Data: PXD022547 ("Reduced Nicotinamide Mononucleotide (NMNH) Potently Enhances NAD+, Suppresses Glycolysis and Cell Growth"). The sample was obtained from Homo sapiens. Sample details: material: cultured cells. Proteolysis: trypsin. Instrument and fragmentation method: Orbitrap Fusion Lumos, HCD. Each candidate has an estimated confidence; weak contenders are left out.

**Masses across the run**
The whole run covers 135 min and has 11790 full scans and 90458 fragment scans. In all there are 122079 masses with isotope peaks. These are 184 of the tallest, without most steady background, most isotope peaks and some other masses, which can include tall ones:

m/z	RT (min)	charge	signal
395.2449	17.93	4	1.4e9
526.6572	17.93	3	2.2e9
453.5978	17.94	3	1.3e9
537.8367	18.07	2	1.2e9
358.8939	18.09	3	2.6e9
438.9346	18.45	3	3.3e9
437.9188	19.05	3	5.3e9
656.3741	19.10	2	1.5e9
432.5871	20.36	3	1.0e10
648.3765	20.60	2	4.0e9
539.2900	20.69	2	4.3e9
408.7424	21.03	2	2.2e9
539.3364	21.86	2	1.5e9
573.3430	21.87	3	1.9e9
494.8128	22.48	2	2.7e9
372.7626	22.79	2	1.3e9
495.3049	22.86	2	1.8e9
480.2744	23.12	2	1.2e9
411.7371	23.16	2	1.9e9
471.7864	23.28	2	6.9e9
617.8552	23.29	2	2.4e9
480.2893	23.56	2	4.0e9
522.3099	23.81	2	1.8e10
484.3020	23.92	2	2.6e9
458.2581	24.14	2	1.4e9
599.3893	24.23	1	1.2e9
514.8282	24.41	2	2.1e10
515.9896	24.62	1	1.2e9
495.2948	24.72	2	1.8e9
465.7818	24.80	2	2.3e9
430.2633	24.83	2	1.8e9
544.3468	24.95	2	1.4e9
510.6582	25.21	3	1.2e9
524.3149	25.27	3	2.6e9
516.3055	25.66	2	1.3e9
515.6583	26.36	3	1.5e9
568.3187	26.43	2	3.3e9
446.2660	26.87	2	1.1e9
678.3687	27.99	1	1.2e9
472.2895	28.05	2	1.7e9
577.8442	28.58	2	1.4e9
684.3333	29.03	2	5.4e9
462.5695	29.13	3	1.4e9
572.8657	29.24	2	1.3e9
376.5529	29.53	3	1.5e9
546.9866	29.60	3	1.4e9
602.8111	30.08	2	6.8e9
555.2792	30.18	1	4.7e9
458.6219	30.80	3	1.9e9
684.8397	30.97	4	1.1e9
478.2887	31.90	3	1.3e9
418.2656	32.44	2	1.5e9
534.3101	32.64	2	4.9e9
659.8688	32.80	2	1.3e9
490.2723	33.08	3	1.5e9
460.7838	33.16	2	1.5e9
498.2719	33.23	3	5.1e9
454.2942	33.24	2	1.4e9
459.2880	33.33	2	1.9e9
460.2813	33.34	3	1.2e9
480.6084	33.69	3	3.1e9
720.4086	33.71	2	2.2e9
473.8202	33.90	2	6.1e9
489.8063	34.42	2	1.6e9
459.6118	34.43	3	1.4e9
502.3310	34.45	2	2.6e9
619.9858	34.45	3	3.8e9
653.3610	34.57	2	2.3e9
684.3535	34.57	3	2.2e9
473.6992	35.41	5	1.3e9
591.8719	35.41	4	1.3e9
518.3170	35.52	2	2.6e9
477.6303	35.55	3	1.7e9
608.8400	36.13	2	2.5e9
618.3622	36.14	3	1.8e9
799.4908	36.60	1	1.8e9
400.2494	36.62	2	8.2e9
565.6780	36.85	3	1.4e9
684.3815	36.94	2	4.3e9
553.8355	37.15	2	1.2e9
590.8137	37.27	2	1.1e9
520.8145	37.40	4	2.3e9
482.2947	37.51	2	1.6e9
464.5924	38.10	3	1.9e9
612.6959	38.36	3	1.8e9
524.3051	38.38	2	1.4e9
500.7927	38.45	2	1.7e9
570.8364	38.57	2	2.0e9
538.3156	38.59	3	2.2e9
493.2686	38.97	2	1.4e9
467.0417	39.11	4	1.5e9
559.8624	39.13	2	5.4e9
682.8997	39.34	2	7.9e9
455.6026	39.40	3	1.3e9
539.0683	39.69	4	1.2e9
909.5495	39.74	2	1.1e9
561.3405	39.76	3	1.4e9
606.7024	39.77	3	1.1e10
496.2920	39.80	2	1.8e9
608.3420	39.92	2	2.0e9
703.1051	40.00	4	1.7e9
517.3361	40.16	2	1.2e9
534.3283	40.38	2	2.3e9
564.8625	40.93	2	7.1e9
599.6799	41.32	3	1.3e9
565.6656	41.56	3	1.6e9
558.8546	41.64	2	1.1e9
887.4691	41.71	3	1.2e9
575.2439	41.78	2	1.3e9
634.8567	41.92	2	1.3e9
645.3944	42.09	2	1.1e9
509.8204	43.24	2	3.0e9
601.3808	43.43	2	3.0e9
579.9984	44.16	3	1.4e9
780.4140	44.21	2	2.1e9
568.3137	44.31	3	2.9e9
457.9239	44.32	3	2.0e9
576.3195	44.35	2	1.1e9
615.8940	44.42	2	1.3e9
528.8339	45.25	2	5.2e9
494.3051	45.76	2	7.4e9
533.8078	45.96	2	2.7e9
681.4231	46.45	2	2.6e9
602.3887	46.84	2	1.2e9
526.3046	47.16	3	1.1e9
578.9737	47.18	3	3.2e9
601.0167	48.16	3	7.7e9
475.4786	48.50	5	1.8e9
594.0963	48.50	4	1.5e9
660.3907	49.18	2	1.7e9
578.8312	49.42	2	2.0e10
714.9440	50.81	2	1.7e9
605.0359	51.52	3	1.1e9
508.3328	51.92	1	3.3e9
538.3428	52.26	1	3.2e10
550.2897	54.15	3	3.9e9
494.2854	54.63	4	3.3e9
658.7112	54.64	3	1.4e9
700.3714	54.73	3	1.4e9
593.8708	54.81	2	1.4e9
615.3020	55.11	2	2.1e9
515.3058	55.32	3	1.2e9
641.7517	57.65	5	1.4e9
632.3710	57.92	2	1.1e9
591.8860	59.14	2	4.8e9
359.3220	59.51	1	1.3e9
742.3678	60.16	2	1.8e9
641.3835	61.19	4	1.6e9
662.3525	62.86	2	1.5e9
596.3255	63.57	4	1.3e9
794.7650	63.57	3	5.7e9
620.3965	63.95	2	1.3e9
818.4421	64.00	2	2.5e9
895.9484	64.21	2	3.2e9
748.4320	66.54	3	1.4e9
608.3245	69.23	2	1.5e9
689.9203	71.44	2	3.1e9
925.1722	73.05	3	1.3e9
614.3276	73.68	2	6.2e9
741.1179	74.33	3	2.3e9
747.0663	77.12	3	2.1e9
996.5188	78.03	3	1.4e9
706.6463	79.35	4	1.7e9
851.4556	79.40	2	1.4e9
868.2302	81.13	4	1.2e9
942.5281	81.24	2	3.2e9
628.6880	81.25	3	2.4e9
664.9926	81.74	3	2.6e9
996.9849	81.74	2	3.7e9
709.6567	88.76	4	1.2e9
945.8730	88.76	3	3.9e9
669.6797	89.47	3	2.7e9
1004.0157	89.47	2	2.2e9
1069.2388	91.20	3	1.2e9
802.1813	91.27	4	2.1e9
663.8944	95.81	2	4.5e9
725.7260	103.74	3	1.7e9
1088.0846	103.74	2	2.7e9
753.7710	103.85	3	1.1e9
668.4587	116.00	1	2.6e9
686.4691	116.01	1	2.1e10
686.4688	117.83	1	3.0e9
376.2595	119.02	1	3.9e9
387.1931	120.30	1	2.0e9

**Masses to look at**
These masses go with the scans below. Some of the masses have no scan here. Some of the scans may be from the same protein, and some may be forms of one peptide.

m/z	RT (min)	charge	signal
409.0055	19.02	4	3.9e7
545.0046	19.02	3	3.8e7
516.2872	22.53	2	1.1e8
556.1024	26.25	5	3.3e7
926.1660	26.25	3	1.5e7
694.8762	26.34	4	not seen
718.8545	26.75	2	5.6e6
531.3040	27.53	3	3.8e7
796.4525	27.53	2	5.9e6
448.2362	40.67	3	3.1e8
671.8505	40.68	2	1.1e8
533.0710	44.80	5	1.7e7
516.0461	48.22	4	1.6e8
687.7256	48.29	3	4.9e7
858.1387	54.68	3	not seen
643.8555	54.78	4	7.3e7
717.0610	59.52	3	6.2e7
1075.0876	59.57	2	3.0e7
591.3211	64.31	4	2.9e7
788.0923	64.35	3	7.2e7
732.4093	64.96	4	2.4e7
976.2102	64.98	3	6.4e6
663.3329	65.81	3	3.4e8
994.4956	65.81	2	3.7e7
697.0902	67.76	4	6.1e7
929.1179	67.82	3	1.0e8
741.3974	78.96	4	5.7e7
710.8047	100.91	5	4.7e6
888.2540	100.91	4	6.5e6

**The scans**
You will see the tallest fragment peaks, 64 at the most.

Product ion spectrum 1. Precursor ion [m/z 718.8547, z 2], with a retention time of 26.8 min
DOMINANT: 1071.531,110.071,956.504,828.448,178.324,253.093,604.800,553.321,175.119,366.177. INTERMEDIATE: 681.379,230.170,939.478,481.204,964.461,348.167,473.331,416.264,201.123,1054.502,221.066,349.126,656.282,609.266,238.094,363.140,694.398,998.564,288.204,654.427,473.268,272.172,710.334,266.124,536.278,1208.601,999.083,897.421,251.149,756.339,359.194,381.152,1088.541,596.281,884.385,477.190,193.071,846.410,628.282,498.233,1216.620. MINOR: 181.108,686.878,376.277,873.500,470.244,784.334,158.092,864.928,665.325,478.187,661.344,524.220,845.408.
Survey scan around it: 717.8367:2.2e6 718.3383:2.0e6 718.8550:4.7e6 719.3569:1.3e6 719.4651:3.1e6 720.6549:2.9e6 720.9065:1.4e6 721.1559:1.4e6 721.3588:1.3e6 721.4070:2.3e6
Assignment: DLHDQFQHQLR - 0.99
Source protein: Vacuolar protein sorting-associated protein 11 homolog (VPS11, Q9H270)
Interpreted peaks: 1071.53 (y8); 110.07 (immonium H); 956.50 (y7); 828.45 (y6); 253.09 (HD internal); 604.80 (y9²⁺); 553.32 (y4); 175.12 (y1); 366.18 (b3); 681.38 (y5); 939.48 (y7-NH3); 481.20 (b4); 348.17 (b3-H2O); 416.26 (y3); 201.12 (a2); 1054.50 (y8-NH3); 609.27 (b5); 288.20 (y2); 710.33 (parent-NH3²⁺); 266.12 (QH internal); 536.28 (y8²⁺); 1208.60 (y9); 251.15 (LH internal); 756.34 (b6); 381.15 (HDQ internal); 596.28 (y9-NH3²⁺); 884.39 (b7); 470.24 (y7-NH3²⁺); 158.09 (y1-NH3); 661.34 (y10²⁺)

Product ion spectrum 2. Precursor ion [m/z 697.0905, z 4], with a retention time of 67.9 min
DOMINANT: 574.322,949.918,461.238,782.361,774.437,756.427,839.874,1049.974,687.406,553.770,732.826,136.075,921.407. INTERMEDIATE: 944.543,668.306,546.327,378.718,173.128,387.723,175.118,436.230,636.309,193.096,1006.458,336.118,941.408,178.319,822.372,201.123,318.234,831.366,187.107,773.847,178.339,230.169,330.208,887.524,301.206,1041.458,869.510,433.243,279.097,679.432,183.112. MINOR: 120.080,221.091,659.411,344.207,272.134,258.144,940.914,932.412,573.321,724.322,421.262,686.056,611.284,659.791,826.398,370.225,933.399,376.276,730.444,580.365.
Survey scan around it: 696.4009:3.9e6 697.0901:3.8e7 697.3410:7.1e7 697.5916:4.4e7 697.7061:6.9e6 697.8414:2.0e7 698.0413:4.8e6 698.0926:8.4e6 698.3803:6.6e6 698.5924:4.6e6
Assignment: (tmt)-AC(cam)LISLGYDVENDRQGEAEFNR - 0.99
Source protein: Alpha-actinin-4 (ACTN4, O43707)
Interpreted peaks: 574.32 (b3); 949.92 (y16²⁺); 461.24 (b2); 782.36 (y13²⁺); 774.44 (b5); 756.43 (b5-H2O); 839.87 (y14²⁺); 1049.97 (y18²⁺); 687.41 (b4); 553.77 (y9²⁺); 732.83 (y12²⁺); 136.08 (immonium Y); 921.41 (y15²⁺); 944.54 (b7); 668.31 (y11²⁺); 546.33 (a3); 173.13 (IS-CO internal); 175.12 (y1); 436.23 (y3); 636.31 (y5); 193.10 (GY-CO internal); 1006.46 (y17²⁺); 336.12 (GYD internal); 941.41 (y16-NH3²⁺); 822.37 (y7); 201.12 (IS internal); 831.37 (y14-NH3²⁺); 773.85 (y13-NH3²⁺); 230.17 (whole tag); 887.52 (b6); 301.21 (b1); 1041.46 (y18-NH3²⁺); 869.51 (b6-H2O); 433.24 (a2); 279.10 (YD internal); 183.11 (IS-H2O internal); 120.08 (immonium F); 221.09 (GY internal); 659.41 (a4); 272.13 (y2-NH3); 258.14 (SLG internal); 940.91 (y16-H2O²⁺); 932.41 (y8-H2O); 611.28 (y10²⁺); 659.79 (y11-NH3²⁺); 933.40 (y8-NH3)

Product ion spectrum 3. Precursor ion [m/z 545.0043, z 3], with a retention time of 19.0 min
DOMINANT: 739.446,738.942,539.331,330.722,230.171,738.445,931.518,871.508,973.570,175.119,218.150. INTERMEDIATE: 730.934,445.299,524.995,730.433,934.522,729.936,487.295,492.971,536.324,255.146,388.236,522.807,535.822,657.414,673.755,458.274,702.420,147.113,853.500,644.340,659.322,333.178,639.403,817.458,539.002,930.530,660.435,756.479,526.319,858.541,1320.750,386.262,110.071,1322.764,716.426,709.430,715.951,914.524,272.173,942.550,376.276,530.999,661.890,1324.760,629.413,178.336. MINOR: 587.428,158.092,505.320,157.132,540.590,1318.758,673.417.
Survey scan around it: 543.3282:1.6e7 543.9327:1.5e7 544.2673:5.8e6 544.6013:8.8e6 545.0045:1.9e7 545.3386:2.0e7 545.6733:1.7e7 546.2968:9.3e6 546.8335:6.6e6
Assignment: (tmt)-K(tmt)AAEDQK(tmt)R - 0.98
Source protein: Nucleolar transcription factor 1 (UBTF, P17480)
Interpreted peaks: 539.33 (parent-NH3³⁺); 330.72 (y3²⁺); 230.17 (whole tag); 973.57 (b5); 175.12 (y1); 487.30 (b5²⁺); 388.24 (y4²⁺); 539.00 (parent-H2O³⁺); 660.44 (y3); 858.54 (b4); 587.43 (b1); 158.09 (y1-NH3)

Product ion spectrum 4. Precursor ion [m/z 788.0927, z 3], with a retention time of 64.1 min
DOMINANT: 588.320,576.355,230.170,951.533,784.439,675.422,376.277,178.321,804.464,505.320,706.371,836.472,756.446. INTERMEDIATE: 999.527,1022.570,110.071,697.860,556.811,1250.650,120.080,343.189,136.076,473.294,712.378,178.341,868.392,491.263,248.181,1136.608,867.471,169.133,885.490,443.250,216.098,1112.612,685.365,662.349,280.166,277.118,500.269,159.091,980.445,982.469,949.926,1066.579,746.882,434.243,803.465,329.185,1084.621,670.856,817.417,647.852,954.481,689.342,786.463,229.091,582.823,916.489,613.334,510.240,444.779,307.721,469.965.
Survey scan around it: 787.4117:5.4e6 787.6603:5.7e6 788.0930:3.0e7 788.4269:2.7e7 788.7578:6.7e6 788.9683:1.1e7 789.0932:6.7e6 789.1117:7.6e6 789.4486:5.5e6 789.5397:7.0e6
Assignment: K(tmt)DDPVTNLNNAFEVAEK(tmt) - 0.98
Source protein: Alpha-actinin-4 (ACTN4, O43707)
Interpreted peaks: 588.32 (b3); 576.36 (y3); 230.17 (whole tag); 951.53 (y6); 784.44 (b5); 675.42 (y4); 376.28 (y1); 804.46 (y5); 505.32 (y2); 706.37 (b11²⁺); 756.45 (a5); 999.53 (b7); 1022.57 (y7); 697.86 (b11-NH3²⁺); 556.81 (b8²⁺); 1250.65 (y9); 120.08 (immonium F); 343.19 (b4²⁺); 473.29 (b2); 491.26 (b7-H2O²⁺); 1136.61 (y8); 867.47 (b6-H2O); 885.49 (b6); 443.25 (b6²⁺); 216.10 (TN internal); 1112.61 (b8); 685.37 (b4); 662.35 (b10-NH3²⁺); 280.17 (y3-NH3²⁺); 277.12 (FE internal); 500.27 (b7²⁺); 434.24 (b6-H2O²⁺); 1084.62 (a8); 670.86 (b10²⁺); 786.46 (y5-H2O); 229.09 (NN internal)

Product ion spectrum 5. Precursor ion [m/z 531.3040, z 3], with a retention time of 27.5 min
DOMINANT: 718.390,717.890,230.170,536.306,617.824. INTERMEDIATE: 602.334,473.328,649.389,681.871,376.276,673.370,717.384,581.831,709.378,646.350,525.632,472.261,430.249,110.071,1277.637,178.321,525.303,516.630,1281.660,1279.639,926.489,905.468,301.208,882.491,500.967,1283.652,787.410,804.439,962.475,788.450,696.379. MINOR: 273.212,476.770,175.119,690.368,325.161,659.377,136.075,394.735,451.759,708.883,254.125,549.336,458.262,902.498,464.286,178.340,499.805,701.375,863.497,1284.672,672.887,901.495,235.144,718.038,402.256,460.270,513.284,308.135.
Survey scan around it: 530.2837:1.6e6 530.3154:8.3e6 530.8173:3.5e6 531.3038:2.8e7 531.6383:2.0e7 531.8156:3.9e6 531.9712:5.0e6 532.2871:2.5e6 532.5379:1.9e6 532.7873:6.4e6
Assignment: (tmt)-AETAANRIC(cam)K(tmt) - 0.99
Source protein: Alpha-actinin-4 (ACTN4, O43707) (or a close relative)
Interpreted peaks: 230.17 (whole tag); 536.31 (y2); 602.33 (b4); 649.39 (y3); 376.28 (y1); 673.37 (b5); 581.83 (y8²⁺); 646.35 (y9²⁺); 525.63 (parent-NH3³⁺); 472.26 (b7²⁺); 430.25 (b2); 525.30 (parent-H2O³⁺); 926.49 (b7-NH3); 301.21 (b1); 787.41 (b6); 273.21 (a1); 394.74 (y4-NH3²⁺); 451.76 (y5-NH3²⁺); 902.50 (y5-NH3); 402.26 (a2); 460.27 (y5²⁺); 513.28 (b3-H2O)

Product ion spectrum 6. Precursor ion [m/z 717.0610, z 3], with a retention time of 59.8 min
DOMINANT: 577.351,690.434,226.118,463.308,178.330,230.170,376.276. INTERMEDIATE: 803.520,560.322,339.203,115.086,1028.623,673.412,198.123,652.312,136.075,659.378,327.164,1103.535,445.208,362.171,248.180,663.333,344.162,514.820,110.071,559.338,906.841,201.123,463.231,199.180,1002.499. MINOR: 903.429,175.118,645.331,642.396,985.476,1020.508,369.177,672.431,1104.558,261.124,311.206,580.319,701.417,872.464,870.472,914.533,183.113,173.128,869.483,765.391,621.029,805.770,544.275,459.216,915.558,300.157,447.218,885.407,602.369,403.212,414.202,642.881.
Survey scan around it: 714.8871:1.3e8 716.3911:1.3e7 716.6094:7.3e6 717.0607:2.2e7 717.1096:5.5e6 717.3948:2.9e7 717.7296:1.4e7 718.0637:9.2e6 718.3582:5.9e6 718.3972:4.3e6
Assignment: LSGSNPYTTVTPQIINSK(tmt) - 0.99
Source protein: Alpha-actinin-4 (ACTN4, O43707)
Interpreted peaks: 577.35 (y3); 690.43 (y4); 226.12 (PQ internal); 463.31 (y2); 230.17 (whole tag); 376.28 (y1); 803.52 (y5); 560.32 (y3-NH3); 339.20 (PQI internal); 1028.62 (y7); 673.41 (y4-NH3); 198.12 (PQ-CO internal); 136.08 (immonium Y); 327.16 (b4-H2O); 1103.54 (b11-H2O); 362.17 (PYT internal); 663.33 (PYTTVT internal); 344.16 (PYT-H2O internal); 514.82 (y7²⁺); 559.34 (y3-H2O); 201.12 (b2); 1002.50 (b10-H2O); 903.43 (b9-H2O); 1020.51 (b10); 672.43 (y4-H2O); 261.12 (PY internal); 183.11 (b2-H2O); 173.13 (a2); 459.22 (b5)

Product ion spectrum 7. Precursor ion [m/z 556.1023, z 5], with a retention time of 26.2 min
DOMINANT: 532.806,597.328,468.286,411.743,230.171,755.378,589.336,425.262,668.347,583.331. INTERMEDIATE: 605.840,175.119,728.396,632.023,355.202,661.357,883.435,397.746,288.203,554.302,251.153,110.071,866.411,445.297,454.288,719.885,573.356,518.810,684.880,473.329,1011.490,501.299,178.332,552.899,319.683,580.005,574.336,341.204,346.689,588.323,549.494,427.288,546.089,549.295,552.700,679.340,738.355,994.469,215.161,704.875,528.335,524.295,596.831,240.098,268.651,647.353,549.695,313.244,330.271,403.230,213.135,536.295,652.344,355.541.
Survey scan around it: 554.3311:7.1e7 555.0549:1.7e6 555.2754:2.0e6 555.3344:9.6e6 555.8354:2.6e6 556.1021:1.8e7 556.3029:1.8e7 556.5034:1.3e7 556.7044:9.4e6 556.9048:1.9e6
Assignment: (tmt)-RDHALLEEQSK(tmt)QQSNEHLR - 0.99
Source protein: Alpha-actinin-4 (ACTN4, O43707)
Interpreted peaks: 532.81 (b7²⁺); 597.33 (b8²⁺); 468.29 (b6²⁺); 411.74 (b5²⁺); 230.17 (whole tag); 755.38 (y6); 589.34 (b11³⁺); 425.26 (y3); 668.35 (y5); 175.12 (y1); 728.40 (y10²⁺); 632.02 (b12³⁺); 355.20 (b4²⁺); 661.36 (b9²⁺); 883.44 (y7); 288.20 (y2); 554.30 (y4); 251.15 (b2²⁺); 110.07 (immonium H); 866.41 (y7-NH3); 445.30 (SK(tmt) internal); 719.89 (y10-NH3²⁺); 573.36 (QSK(tmt) internal); 684.88 (y9²⁺); 1011.49 (y8); 501.30 (b2); 552.90 (parent-NH3⁵⁺ iso1); 319.68 (b3²⁺); 346.69 (b4-NH3²⁺); 588.32 (b8-H2O²⁺); 427.29 (SK(tmt)-H2O internal); 552.70 (parent-NH3⁵⁺); 738.36 (y6-NH3); 994.47 (y8-NH3); 704.88 (b10²⁺); 524.30 (b7-NH3²⁺); 268.65 (y4-H2O²⁺); 403.23 (b5-NH3²⁺); 213.14 (y3²⁺); 536.30 (y4-H2O); 652.34 (y14³⁺); 355.54 (b7³⁺)

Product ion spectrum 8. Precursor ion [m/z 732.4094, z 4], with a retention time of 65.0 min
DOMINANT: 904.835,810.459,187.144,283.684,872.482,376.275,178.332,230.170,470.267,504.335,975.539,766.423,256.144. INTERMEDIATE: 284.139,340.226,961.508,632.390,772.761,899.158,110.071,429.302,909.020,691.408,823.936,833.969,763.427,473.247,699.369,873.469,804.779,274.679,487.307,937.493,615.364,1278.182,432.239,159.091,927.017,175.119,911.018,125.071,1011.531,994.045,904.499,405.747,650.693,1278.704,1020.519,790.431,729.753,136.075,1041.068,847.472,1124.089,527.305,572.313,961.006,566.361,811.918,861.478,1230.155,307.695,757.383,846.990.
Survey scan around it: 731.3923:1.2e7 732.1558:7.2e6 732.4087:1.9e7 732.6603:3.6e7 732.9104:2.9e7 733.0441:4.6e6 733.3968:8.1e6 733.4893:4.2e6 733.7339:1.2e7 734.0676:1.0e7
Assignment: TIPWLEDRVPQK(tmt)TIQEMQQK(tmt) - 0.99
Source protein: Alpha-actinin-4 (ACTN4, O43707)
Interpreted peaks: 904.84 (y18³⁺); 810.46 (y16³⁺); 187.14 (a2); 872.48 (y17³⁺); 376.28 (y1); 230.17 (whole tag); 504.34 (y2); 256.14 (PW-CO internal); 284.14 (PW internal); 632.39 (y3); 772.76 (y15³⁺); 909.02 (y11²⁺); 691.41 (y13³⁺); 763.43 (y4); 487.31 (y2-NH3); 615.36 (y3-NH3); 159.09 (immonium W); 1011.53 (b8); 1020.52 (y6); 729.75 (y14³⁺); 846.99 (b12²⁺)

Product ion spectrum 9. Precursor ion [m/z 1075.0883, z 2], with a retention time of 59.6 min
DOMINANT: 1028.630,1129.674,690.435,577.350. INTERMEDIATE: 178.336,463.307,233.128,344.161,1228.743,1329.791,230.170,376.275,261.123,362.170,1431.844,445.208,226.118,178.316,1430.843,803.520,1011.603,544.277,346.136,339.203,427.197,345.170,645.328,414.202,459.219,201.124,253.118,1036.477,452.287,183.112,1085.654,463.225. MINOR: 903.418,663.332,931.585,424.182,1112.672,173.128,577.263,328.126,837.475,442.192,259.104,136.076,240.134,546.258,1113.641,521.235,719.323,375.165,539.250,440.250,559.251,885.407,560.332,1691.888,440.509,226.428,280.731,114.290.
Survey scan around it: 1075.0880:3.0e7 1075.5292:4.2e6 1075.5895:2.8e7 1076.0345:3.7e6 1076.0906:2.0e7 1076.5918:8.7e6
Same neutral mass as scan 6, in a different charge state and at about the same time. Shared peaks include scan 6's b2, b5, y1, y2, y3, y4, y5 and y7.
Assignment: LSGSNPYTTVTPQIINSK(tmt) - 0.99
Source protein: Alpha-actinin-4 (ACTN4, O43707)
Interpreted peaks: 1028.63 (y7); 1129.67 (y8); 690.44 (y4); 577.35 (y3); 463.31 (y2); 233.13 (PY-CO internal); 344.16 (PYT-H2O internal); 1228.74 (y9); 1329.79 (y10); 230.17 (whole tag); 376.28 (y1); 261.12 (PY internal); 362.17 (PYT internal); 1431.84 (y11 iso1); 226.12 (PQ internal); 1430.84 (y11); 803.52 (y5); 1011.60 (y7-NH3); 346.14 (SGSN internal); 339.20 (PQI internal); 459.22 (b5); 201.12 (b2); 452.29 (PQII internal); 183.11 (b2-H2O); 903.42 (b9-H2O); 663.33 (PYTTVT internal); 931.59 (y6); 173.13 (a2); 837.48 (y13-NH3²⁺); 442.19 (b5-NH3); 259.10 (GSN internal); 136.08 (immonium Y); 240.13 (b3-H2O); 375.17 (NPY internal); 539.25 (b6-NH3); 440.25 (TPQI internal)

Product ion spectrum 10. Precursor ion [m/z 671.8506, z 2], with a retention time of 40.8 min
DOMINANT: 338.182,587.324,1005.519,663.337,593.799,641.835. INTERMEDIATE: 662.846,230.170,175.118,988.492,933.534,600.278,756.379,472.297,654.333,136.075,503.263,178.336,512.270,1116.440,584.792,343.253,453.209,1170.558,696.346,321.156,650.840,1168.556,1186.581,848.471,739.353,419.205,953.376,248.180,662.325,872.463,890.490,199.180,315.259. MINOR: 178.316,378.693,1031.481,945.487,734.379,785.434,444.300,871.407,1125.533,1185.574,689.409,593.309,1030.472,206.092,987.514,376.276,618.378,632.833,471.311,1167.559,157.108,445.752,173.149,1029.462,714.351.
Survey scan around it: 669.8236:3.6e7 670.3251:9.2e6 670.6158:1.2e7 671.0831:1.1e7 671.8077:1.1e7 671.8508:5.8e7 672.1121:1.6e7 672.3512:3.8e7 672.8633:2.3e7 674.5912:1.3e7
Assignment: (tmt)-LEDFRDYR - 0.99
Source protein: Alpha-actinin-4 (ACTN4, O43707) (or a close relative)
Interpreted peaks: 338.18 (y2); 587.32 (b3); 1005.52 (b6); 663.34 (parent-NH3²⁺); 662.85 (parent-H2O²⁺); 230.17 (whole tag); 175.12 (y1); 988.49 (b6-NH3); 756.38 (y5); 472.30 (b2); 136.08 (immonium Y); 503.26 (b6²⁺); 584.79 (b7²⁺); 343.25 (b1); 453.21 (y3); 321.16 (y2-NH3); 739.35 (y5-NH3); 419.21 (DFR internal); 890.49 (b5); 315.26 (a1); 378.69 (y5²⁺); 444.30 (a2); 871.41 (y6); 987.51 (b6-H2O); 157.11 (y1-H2O); 445.75 (b5²⁺)
Likely interfering peptide: (tmt)-AAVGQESPGGLEAGNAK(tmt) (3+, m/z 672.04): 376.28 (y1); 471.31 (b3); 618.38 (y4); 689.41 (y5); 785.43 (b6); 872.46 (b7)

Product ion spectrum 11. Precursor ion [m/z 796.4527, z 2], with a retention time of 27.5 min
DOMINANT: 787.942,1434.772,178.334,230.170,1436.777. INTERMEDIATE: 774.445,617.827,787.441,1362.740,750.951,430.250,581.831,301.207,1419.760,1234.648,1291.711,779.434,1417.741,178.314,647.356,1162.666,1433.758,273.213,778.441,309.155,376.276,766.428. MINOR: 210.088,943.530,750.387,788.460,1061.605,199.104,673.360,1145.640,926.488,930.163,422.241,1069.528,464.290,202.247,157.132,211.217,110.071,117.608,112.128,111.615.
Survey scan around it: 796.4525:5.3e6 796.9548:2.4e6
The same neutral mass as scan 5, in a different charge state and at about the same time. The peaks in common include scan 5's b1, b2, b5, y1 and y8²⁺.
Assignment: (tmt)-AETAANRIC(cam)K(tmt) - 0.99
Source protein: Alpha-actinin-4 (ACTN4, O43707) (or a close relative)
Interpreted peaks: 787.94 (parent-NH3²⁺); 230.17 (whole tag); 787.44 (parent-H2O²⁺); 430.25 (b2); 581.83 (y8²⁺); 301.21 (b1); 1291.71 (y9); 1162.67 (y8); 273.21 (a1); 376.28 (y1); 943.53 (b7); 788.46 (y4-NH3); 1061.61 (y7); 673.36 (b5); 1145.64 (y8-NH3); 926.49 (b7-NH3)

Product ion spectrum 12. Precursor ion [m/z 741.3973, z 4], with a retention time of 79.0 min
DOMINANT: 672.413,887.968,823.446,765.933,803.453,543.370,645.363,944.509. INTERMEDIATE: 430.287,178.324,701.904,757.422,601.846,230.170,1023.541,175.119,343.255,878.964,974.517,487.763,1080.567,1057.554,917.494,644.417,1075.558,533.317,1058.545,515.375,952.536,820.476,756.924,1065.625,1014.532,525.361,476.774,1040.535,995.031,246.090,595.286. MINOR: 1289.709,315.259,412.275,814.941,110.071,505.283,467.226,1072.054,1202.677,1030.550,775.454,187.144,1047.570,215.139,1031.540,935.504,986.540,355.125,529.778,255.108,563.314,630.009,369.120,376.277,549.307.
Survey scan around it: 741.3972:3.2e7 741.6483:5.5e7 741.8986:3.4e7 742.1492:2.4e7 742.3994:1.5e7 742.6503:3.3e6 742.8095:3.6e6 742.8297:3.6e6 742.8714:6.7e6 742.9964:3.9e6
Assignment: (tmt)-ISIEMNGTLEDQLSHLK(tmt)QYER - 0.99
Source protein: Alpha-actinin-4 (ACTN4, O43707)
Interpreted peaks: 672.41 (b4); 887.97 (y12²⁺); 823.45 (y11²⁺); 765.93 (y10²⁺); 803.45 (b5); 543.37 (b3); 645.36 (y8²⁺); 944.51 (y13²⁺); 430.29 (b2); 701.90 (y9²⁺); 757.42 (y10-NH3²⁺); 601.85 (y7²⁺); 230.17 (whole tag); 1023.54 (y15²⁺); 175.12 (y1); 343.26 (b1); 878.96 (y12-H2O²⁺); 974.52 (b7); 1080.57 (y16²⁺); 1057.55 (b8-H2O); 917.49 (b6); 644.42 (a4); 1075.56 (b8); 533.32 (y6²⁺); 1058.55 (b8-NH3); 515.38 (a3); 952.54 (y5); 756.92 (y10-H2O²⁺); 1065.63 (y6); 1014.53 (y15-H2O²⁺); 525.36 (b3-H2O); 476.77 (y5²⁺); 995.03 (y14²⁺); 246.09 (MN internal); 595.29 (y4); 1289.71 (y8); 315.26 (a1); 412.28 (b2-H2O); 814.94 (y11-NH3²⁺); 110.07 (immonium H); 467.23 (y3); 1072.05 (y16-NH3²⁺); 1202.68 (y7); 775.45 (a5); 187.14 (TL-CO internal); 1047.57 (a8); 215.14 (TL internal); 630.01 (y13³⁺)

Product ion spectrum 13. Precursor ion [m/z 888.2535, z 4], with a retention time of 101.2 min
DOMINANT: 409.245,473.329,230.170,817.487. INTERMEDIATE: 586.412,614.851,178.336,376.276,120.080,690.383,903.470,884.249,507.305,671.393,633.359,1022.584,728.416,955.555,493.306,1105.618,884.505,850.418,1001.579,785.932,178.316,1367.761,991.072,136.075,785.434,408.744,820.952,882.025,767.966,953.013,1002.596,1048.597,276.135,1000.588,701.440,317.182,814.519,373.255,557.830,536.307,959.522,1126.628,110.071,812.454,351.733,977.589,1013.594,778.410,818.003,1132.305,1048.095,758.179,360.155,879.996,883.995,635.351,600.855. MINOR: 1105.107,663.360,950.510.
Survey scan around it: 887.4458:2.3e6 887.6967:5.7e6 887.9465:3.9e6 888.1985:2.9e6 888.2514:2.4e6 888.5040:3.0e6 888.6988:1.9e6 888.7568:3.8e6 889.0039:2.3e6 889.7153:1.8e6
Assignment: (tmt)-K(tmt)DDPVTNLNNAFEVAEK(tmt)YLDIPK(tmt) - 0.99
Source protein: Alpha-actinin-4 (ACTN4, O43707)
Interpreted peaks: 409.25 (b3²⁺); 473.33 (y2); 230.17 (whole tag); 817.49 (b3); 586.41 (y3); 614.85 (b7²⁺); 376.28 (y1); 120.08 (immonium F); 884.25 (parent-NH3⁴⁺ iso1); 507.31 (b5²⁺); 671.39 (b8²⁺); 728.42 (b9²⁺); 955.56 (y12²⁺); 1105.62 (y15²⁺ iso1); 884.51 (parent-NH3⁴⁺ iso2); 785.93 (b10²⁺ iso1); 991.07 (y13²⁺); 136.08 (immonium Y); 785.43 (b10²⁺); 820.95 (b11²⁺); 882.03 (y11²⁺); 767.97 (y9²⁺); 1048.60 (y14²⁺ iso1); 701.44 (y4); 814.52 (y5); 557.83 (b6²⁺); 351.73 (b2²⁺); 977.59 (y6); 1013.59 (b5); 1048.10 (y14²⁺); 884.00 (parent-NH3⁴⁺); 1105.11 (y15²⁺)

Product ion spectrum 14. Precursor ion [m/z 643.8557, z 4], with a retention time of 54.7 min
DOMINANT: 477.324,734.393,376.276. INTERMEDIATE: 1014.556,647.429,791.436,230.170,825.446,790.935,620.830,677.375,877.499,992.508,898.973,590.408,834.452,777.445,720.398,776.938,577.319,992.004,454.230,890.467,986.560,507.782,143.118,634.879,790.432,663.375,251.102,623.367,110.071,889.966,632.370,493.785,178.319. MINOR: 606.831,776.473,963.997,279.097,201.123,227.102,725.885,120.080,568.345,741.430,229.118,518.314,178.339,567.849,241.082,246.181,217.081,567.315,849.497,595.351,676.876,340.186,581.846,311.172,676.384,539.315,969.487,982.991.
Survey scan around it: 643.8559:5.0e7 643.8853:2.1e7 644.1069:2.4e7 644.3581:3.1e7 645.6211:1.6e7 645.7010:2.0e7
Assignment: DYIQK(tmt)HPELNISEEGITK(tmt) - 0.99
Source protein: Nucleolar transcription factor 1 (UBTF, P17480)
Interpreted peaks: 477.32 (y2); 734.39 (b10²⁺); 376.28 (y1); 1014.56 (b6); 647.43 (y4); 791.44 (b11²⁺ iso1); 230.17 (whole tag); 825.45 (b12-H2O²⁺); 790.94 (b11²⁺); 620.83 (b8²⁺); 677.38 (b9²⁺); 877.50 (b5); 992.51 (b15²⁺ iso1); 898.97 (b13²⁺); 590.41 (y3); 834.45 (b12²⁺); 992.00 (b15²⁺); 454.23 (PELN internal); 890.47 (b13-NH3²⁺); 986.56 (a6); 507.78 (b6²⁺); 251.10 (a2); 110.07 (immonium H); 889.97 (b13-H2O²⁺); 776.47 (y5); 279.10 (b2); 201.12 (IS internal); 227.10 (PE internal); 725.89 (b10-NH3²⁺); 217.08 (SE internal); 567.32 (PELNI internal); 849.50 (a5); 340.19 (PEL internal); 982.99 (b15-H2O²⁺)

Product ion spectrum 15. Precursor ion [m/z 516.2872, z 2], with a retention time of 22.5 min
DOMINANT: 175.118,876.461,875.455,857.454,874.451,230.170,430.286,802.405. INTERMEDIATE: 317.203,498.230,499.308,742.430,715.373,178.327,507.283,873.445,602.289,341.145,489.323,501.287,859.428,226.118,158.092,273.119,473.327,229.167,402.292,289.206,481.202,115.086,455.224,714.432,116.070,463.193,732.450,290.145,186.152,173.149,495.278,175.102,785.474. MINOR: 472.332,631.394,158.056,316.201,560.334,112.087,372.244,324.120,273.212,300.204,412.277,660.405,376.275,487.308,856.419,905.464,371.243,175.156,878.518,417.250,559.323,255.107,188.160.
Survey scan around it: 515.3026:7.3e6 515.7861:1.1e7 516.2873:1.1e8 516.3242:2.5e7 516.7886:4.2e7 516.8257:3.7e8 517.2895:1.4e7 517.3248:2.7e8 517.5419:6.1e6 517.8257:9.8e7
Assignment: (tmt)-SLSPQDR - 0.70 or another sequence or form - 0.30
Source protein: Nucleolar transcription factor 1 (UBTF, P17480), if the peptide is right
Interpreted peaks: 175.12 (y1); 857.45 (b6); 230.17 (whole tag); 430.29 (b2); 317.20 (b1); 498.23 (y4-NH3); 499.31 (b3-H2O); 742.43 (b5); 715.37 (y6); 507.28 (parent-H2O²⁺); 602.29 (y5); 341.15 (PQD internal); 489.32 (a3); 226.12 (PQ internal); 158.09 (y1-NH3); 273.12 (y2-NH3); 402.29 (a2); 289.21 (a1); 714.43 (a5); 290.15 (y2); 112.09 (immonium R-NH3); 412.28 (b2-H2O)

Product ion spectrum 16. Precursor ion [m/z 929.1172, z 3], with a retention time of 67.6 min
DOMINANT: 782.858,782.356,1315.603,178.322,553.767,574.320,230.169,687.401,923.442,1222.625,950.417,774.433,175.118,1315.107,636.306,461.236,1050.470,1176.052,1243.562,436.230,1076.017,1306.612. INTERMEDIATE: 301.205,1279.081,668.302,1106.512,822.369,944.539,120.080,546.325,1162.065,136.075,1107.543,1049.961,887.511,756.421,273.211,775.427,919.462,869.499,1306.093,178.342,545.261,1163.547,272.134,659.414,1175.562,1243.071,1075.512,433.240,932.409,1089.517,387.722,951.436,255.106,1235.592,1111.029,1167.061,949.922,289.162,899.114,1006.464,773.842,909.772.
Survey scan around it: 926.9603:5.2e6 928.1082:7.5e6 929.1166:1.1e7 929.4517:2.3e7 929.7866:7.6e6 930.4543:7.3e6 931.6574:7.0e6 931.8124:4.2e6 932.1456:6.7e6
Same neutral mass as scan 2, in a different charge state and at about the same time. The peaks in common include scan 2's y5, y7, y9²⁺, y11²⁺, y13²⁺, y16²⁺, y17²⁺ and y18²⁺.
Assignment: (tmt)-AC(cam)LISLGYDVENDRQGEAEFNR - 0.99
Source protein: Alpha-actinin-4 (ACTN4, O43707)
Interpreted peaks: 782.86 (y13²⁺ iso1); 782.36 (y13²⁺); 553.77 (y9²⁺); 574.32 (b3); 230.17 (whole tag); 687.40 (b4); 923.44 (parent-NH3³⁺); 1222.63 (b9); 950.42 (y8); 774.43 (b5); 175.12 (y1); 636.31 (y5); 461.24 (b2); 1050.47 (y18²⁺ iso1); 1243.56 (y21²⁺ iso1); 436.23 (y3); 301.21 (b1); 668.30 (y11²⁺); 1106.51 (y9); 822.37 (y7); 944.54 (b7); 120.08 (immonium F); 546.33 (a3); 136.08 (immonium Y); 1049.96 (y18²⁺); 887.51 (b6); 756.42 (b5-H2O); 273.21 (a1); 869.50 (b6-H2O); 1306.09 (b21²⁺); 545.26 (y9-NH3²⁺); 272.13 (y2-NH3); 1175.56 (b19²⁺); 1243.07 (y21²⁺); 1075.51 (b17²⁺); 433.24 (a2); 932.41 (y8-H2O); 1089.52 (y9-NH3); 1111.03 (b18²⁺); 1167.06 (b19-NH3²⁺); 949.92 (y16²⁺); 289.16 (y2); 1006.46 (y17²⁺); 773.84 (y13-NH3²⁺)

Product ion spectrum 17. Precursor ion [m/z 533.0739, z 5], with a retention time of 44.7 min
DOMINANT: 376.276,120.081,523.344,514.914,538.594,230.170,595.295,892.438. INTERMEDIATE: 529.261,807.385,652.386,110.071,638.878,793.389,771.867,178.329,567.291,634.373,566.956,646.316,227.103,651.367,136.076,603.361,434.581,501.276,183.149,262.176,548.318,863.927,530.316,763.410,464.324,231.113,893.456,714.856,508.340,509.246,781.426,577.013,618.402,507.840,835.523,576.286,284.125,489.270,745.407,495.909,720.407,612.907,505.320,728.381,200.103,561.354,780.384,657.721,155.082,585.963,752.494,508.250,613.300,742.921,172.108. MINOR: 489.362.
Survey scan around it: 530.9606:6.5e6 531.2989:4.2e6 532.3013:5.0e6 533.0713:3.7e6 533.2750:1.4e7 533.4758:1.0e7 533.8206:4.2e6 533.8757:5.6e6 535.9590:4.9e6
Assignment: ASFNHFDK(tmt)DHGGALGPEEFK(tmt) - 0.99
Source protein: Alpha-actinin-4 (ACTN4, O43707)
Interpreted peaks: 376.28 (y1); 120.08 (immonium F); 523.34 (y2); 514.91 (b12³⁺); 538.59 (b13³⁺); 230.17 (whole tag); 595.30 (b15³⁺); 892.44 (b15²⁺); 807.39 (b13²⁺); 652.39 (y3); 110.07 (immonium H); 771.87 (b12²⁺); 634.37 (y3-H2O); 646.32 (b9²⁺); 227.10 (PE internal); 262.18 (y2²⁺); 863.93 (b14²⁺); 781.43 (y4); 576.29 (b14³⁺); 284.13 (GPE internal); 495.91 (b11³⁺); 155.08 (GP internal)

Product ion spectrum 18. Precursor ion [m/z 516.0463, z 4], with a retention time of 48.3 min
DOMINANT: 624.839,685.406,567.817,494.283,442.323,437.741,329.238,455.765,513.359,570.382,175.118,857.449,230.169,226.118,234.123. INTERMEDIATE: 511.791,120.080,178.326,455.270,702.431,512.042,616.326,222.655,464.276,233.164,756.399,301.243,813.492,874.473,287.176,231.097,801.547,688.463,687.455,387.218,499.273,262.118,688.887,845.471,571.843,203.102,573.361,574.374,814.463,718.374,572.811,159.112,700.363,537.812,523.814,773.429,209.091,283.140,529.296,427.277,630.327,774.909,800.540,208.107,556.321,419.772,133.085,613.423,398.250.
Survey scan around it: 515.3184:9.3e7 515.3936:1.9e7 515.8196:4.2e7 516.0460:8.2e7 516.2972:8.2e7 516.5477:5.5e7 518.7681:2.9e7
Assignment: VLAGDK(tmt)NFITAEELRR - 0.99
Source protein: Alpha-actinin-4 (ACTN4, O43707)
Interpreted peaks: 624.84 (y10²⁺); 567.82 (y9²⁺); 494.28 (y8²⁺); 437.74 (y7²⁺); 455.77 (b7-NH3²⁺); 175.12 (y1); 857.45 (y7-NH3); 230.17 (whole tag); 234.12 (NF-CO internal); 511.79 (parent-NH3⁴⁺); 120.08 (immonium F); 455.27 (b7-H2O²⁺); 512.04 (parent-NH3⁴⁺ iso1); 616.33 (y10-NH3²⁺); 222.66 (y3²⁺); 464.28 (b7²⁺); 756.40 (y6-NH3); 874.47 (y7); 287.18 (y4²⁺); 387.22 (y6²⁺); 262.12 (NF internal); 537.81 (b8²⁺); 773.43 (y6); 529.30 (b8-NH3²⁺); 427.28 (y3-NH3); 556.32 (y4-NH3); 398.25 (b6-H2O²⁺)

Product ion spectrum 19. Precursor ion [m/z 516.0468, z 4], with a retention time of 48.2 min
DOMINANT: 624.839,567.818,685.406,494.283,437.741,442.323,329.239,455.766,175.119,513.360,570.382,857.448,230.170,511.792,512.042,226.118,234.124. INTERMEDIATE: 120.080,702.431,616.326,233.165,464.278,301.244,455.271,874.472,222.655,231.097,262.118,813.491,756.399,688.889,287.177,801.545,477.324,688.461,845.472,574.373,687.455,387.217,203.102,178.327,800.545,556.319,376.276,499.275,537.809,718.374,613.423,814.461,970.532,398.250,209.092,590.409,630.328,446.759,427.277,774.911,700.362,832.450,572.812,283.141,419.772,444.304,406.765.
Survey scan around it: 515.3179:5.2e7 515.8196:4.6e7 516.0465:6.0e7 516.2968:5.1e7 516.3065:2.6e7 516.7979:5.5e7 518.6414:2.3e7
Same precursor as scan 18 and at about the same time. The peaks in common include scan 18's y3²⁺, y4²⁺, y6²⁺, y7, y7²⁺, y8²⁺, y9²⁺ and y10²⁺.
Assignment: VLAGDK(tmt)NFITAEELRR - 0.99
Source protein: Alpha-actinin-4 (ACTN4, O43707)
Interpreted peaks: 624.84 (y10²⁺); 567.82 (y9²⁺); 494.28 (y8²⁺); 437.74 (y7²⁺); 455.77 (b7-NH3²⁺); 175.12 (y1); 857.45 (y7-NH3); 230.17 (whole tag); 511.79 (parent-NH3⁴⁺); 512.04 (parent-NH3⁴⁺ iso1); 234.12 (NF-CO internal); 120.08 (immonium F); 616.33 (y10-NH3²⁺); 464.28 (b7²⁺); 455.27 (b7-H2O²⁺); 874.47 (y7); 222.66 (y3²⁺); 262.12 (NF internal); 756.40 (y6-NH3); 287.18 (y4²⁺); 387.22 (y6²⁺); 556.32 (y4-NH3); 537.81 (b8²⁺); 970.53 (y8-NH3); 398.25 (b6-H2O²⁺); 427.28 (y3-NH3); 444.30 (y3)

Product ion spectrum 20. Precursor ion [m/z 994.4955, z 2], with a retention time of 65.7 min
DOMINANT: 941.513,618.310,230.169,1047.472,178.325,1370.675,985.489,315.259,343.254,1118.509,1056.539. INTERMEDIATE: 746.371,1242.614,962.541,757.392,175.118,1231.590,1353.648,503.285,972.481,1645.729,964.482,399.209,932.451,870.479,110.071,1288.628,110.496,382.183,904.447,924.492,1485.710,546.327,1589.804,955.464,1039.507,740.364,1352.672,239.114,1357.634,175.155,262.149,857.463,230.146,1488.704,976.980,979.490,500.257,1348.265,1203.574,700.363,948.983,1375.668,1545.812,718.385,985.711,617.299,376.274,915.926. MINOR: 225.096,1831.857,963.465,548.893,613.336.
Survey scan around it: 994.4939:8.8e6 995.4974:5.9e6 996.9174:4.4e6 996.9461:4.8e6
Assignment: (tmt)-IC(cam)DQWDALGSLTHSR - 0.99
Source protein: Alpha-actinin-4 (ACTN4, O43707)
Interpreted peaks: 941.51 (y9); 618.31 (b3); 230.17 (whole tag); 1047.47 (b6); 1370.68 (y12); 985.49 (parent-H2O²⁺); 315.26 (a1); 343.25 (b1); 1118.51 (b7); 1056.54 (y10); 746.37 (b4); 1242.61 (y11); 757.39 (y7); 175.12 (y1); 1231.59 (b8); 1353.65 (y12-NH3); 503.29 (b2); 1645.73 (y14); 399.21 (y3); 932.45 (b5); 870.48 (y8); 110.07 (immonium H); 1288.63 (b9); 382.18 (y3-NH3); 904.45 (a5); 924.49 (y9-NH3); 1485.71 (y13); 1589.80 (b12); 1039.51 (y10-NH3); 740.36 (y7-NH3); 1352.67 (y12-H2O); 239.11 (TH internal); 1357.63 (b10-H2O); 262.15 (y2); 500.26 (y4); 700.36 (y6); 1375.67 (b10); 225.10 (HS internal); 613.34 (y5)

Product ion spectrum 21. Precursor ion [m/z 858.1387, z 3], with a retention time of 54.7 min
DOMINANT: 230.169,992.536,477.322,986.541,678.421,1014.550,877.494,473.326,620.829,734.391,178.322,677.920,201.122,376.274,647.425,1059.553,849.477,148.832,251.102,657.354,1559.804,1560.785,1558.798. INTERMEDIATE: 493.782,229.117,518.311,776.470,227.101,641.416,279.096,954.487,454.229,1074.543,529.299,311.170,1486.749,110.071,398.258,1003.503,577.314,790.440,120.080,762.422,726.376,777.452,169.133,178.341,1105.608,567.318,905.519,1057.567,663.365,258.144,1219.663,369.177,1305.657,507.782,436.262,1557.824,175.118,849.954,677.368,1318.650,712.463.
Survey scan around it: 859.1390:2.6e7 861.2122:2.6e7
Same neutral mass as scan 14, in a different charge state and at about the same time. The peaks in common include scan 14's b6²⁺, b8²⁺, b9²⁺, b10²⁺, y1, y2, y4 and y5.
Assignment: DYIQK(tmt)HPELNISEEGITK(tmt) - 0.99
Source protein: Nucleolar transcription factor 1 (UBTF, P17480)
Interpreted peaks: 230.17 (whole tag); 992.54 (y7); 477.32 (y2); 1014.55 (b6); 877.49 (b5); 620.83 (b8²⁺); 734.39 (b10²⁺); 376.27 (y1); 647.43 (y4); 251.10 (a2); 776.47 (y5); 279.10 (b2); 954.49 (b14-H2O²⁺); 454.23 (PELN internal); 110.07 (immonium H); 1105.61 (y8); 905.52 (y6); 1219.66 (y9); 507.78 (b6²⁺); 677.37 (b9²⁺)

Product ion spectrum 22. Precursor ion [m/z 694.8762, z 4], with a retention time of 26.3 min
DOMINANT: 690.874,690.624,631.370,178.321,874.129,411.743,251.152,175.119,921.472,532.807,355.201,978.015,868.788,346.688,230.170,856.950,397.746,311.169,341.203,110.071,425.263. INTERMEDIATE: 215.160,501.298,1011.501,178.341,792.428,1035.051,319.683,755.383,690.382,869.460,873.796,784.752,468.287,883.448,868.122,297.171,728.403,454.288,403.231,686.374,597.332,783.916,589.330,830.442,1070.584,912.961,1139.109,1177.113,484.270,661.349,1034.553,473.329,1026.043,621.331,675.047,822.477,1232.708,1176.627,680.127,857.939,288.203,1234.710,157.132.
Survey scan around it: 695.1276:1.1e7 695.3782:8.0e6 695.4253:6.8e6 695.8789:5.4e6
The same neutral mass as scan 7, in a different charge state and at about the same time. The peaks in common include that scan's b11³⁺, y1, y2, y3, y6, y7, y8 and y10²⁺.
Assignment: (tmt)-RDHALLEEQSK(tmt)QQSNEHLR - 0.99
Source protein: Alpha-actinin-4 (ACTN4, O43707)
Interpreted peaks: 690.87 (parent-NH3⁴⁺ iso1); 690.62 (parent-NH3⁴⁺); 411.74 (b5²⁺); 251.15 (b2²⁺); 175.12 (y1); 921.47 (y13²⁺); 532.81 (b7²⁺); 355.20 (b4²⁺); 978.02 (y14²⁺); 346.69 (b4-NH3²⁺); 230.17 (whole tag); 856.95 (y12²⁺); 311.17 (b3-NH3²⁺); 110.07 (immonium H); 425.26 (y3); 501.30 (b2); 1011.50 (y8); 792.43 (y11²⁺); 1035.05 (y15²⁺ iso1); 319.68 (b3²⁺); 755.38 (y6); 690.38 (parent-H2O⁴⁺); 784.75 (b16³⁺); 468.29 (b6²⁺); 883.45 (y7); 868.12 (b18³⁺); 728.40 (y10²⁺); 403.23 (b5-NH3²⁺); 597.33 (b8²⁺); 783.92 (y11-NH3²⁺); 589.33 (b11³⁺); 830.44 (b17³⁺); 912.96 (y13-NH3²⁺); 484.27 (b2-NH3); 661.35 (b9²⁺); 1034.55 (y15²⁺); 1026.04 (y15-NH3²⁺); 621.33 (b3-NH3); 822.48 (b5); 1176.63 (b16²⁺); 288.20 (y2)

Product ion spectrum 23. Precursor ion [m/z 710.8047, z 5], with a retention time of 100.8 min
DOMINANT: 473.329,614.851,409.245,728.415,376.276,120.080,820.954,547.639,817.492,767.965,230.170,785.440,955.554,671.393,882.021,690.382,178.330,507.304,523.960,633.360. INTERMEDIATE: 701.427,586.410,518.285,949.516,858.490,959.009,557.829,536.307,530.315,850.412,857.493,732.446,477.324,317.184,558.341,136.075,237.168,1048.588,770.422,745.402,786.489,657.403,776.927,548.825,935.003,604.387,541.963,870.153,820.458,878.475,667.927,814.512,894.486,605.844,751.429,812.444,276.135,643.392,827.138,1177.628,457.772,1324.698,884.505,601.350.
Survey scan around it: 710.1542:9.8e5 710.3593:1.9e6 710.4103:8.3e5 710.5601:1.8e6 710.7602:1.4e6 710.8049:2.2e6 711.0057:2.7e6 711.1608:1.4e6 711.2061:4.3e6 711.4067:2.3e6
The same neutral mass as scan 13, in a different charge state and at about the same time. Recurring here: that scan's b10²⁺, b11²⁺, y1, y2, y3, y9²⁺, y11²⁺ and y12²⁺.
Assignment: (tmt)-K(tmt)DDPVTNLNNAFEVAEK(tmt)YLDIPK(tmt) - 0.99
Source protein: Alpha-actinin-4 (ACTN4, O43707)
Interpreted peaks: 473.33 (y2); 614.85 (b7²⁺); 409.25 (b3²⁺); 728.42 (b9²⁺); 376.28 (y1); 120.08 (immonium F); 820.95 (b11²⁺); 767.97 (y9²⁺); 230.17 (whole tag); 785.44 (b10²⁺); 955.55 (y12²⁺); 671.39 (b8²⁺); 882.02 (y11²⁺); 507.30 (b5²⁺); 586.41 (y3); 959.01 (b13²⁺); 557.83 (b6²⁺); 732.45 (y8²⁺); 558.34 (AEK(tmt) internal); 136.08 (immonium Y); 237.17 (y2²⁺); 776.93 (b10-NH3²⁺); 548.83 (b6-H2O²⁺); 667.93 (y7²⁺); 894.49 (b12²⁺); 605.84 (b7-H2O²⁺); 812.44 (b11-NH3²⁺); 457.77 (b4²⁺)

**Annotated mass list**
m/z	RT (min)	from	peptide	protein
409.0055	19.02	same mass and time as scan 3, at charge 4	(tmt)-K(tmt)AAEDQK(tmt)R	UBTF
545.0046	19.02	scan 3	(tmt)-K(tmt)AAEDQK(tmt)R	UBTF
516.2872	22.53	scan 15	(tmt)-SLSPQDR (uncertain)	UBTF, if the peptide is right
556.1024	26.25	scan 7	(tmt)-RDHALLEEQSK(tmt)QQSNEHLR	ACTN4
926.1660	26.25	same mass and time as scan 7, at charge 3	(tmt)-RDHALLEEQSK(tmt)QQSNEHLR	ACTN4
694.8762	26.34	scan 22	(tmt)-RDHALLEEQSK(tmt)QQSNEHLR	ACTN4
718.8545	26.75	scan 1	DLHDQFQHQLR	VPS11
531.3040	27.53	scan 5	(tmt)-AETAANRIC(cam)K(tmt)	ACTN4 (or a close relative)
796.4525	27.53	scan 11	(tmt)-AETAANRIC(cam)K(tmt)	ACTN4 (or a close relative)
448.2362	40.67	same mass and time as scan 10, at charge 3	(tmt)-LEDFRDYR	ACTN4 (or a close relative)
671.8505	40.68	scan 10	(tmt)-LEDFRDYR	ACTN4 (or a close relative)
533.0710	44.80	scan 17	ASFNHFDK(tmt)DHGGALGPEEFK(tmt)	ACTN4
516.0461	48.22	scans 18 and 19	VLAGDK(tmt)NFITAEELRR	ACTN4
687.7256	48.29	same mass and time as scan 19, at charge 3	VLAGDK(tmt)NFITAEELRR	ACTN4
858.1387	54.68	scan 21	DYIQK(tmt)HPELNISEEGITK(tmt)	UBTF
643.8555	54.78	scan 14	DYIQK(tmt)HPELNISEEGITK(tmt)	UBTF
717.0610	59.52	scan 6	LSGSNPYTTVTPQIINSK(tmt)	ACTN4
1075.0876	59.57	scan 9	LSGSNPYTTVTPQIINSK(tmt)	ACTN4
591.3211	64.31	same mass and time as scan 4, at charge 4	K(tmt)DDPVTNLNNAFEVAEK(tmt)	ACTN4
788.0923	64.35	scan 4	K(tmt)DDPVTNLNNAFEVAEK(tmt)	ACTN4
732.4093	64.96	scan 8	TIPWLEDRVPQK(tmt)TIQEMQQK(tmt)	ACTN4
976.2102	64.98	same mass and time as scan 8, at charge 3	TIPWLEDRVPQK(tmt)TIQEMQQK(tmt)	ACTN4
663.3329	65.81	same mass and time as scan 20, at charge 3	(tmt)-IC(cam)DQWDALGSLTHSR	ACTN4
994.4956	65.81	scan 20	(tmt)-IC(cam)DQWDALGSLTHSR	ACTN4
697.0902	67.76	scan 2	(tmt)-AC(cam)LISLGYDVENDRQGEAEFNR	ACTN4
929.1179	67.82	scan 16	(tmt)-AC(cam)LISLGYDVENDRQGEAEFNR	ACTN4
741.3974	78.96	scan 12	(tmt)-ISIEMNGTLEDQLSHLK(tmt)QYER	ACTN4
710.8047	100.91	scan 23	(tmt)-K(tmt)DDPVTNLNNAFEVAEK(tmt)YLDIPK(tmt)	ACTN4
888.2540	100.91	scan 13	(tmt)-K(tmt)DDPVTNLNNAFEVAEK(tmt)YLDIPK(tmt)	ACTN4

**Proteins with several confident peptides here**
- Scans 2, 4, 5, 6, 7, 8, 9, 10, 11, 12, 13, 16, 17, 18, 19, 20, 22 and 23: 12 peptides of Alpha-actinin-4 (ACTN4, O43707). These scans cover residues 217-239, 274-283, 312-339, 498-512, 605-622, 633-651, 675-695, 772-813 and 854-869 of its 911 residues. 2 of the peptides could also come from a close relative.
- Scans 3, 14 and 21: 2 peptides of Nucleolar transcription factor 1 (UBTF, P17480). These scans cover residues 262-279 and 533-540 of its 764 residues. Scan 15 may belong here too.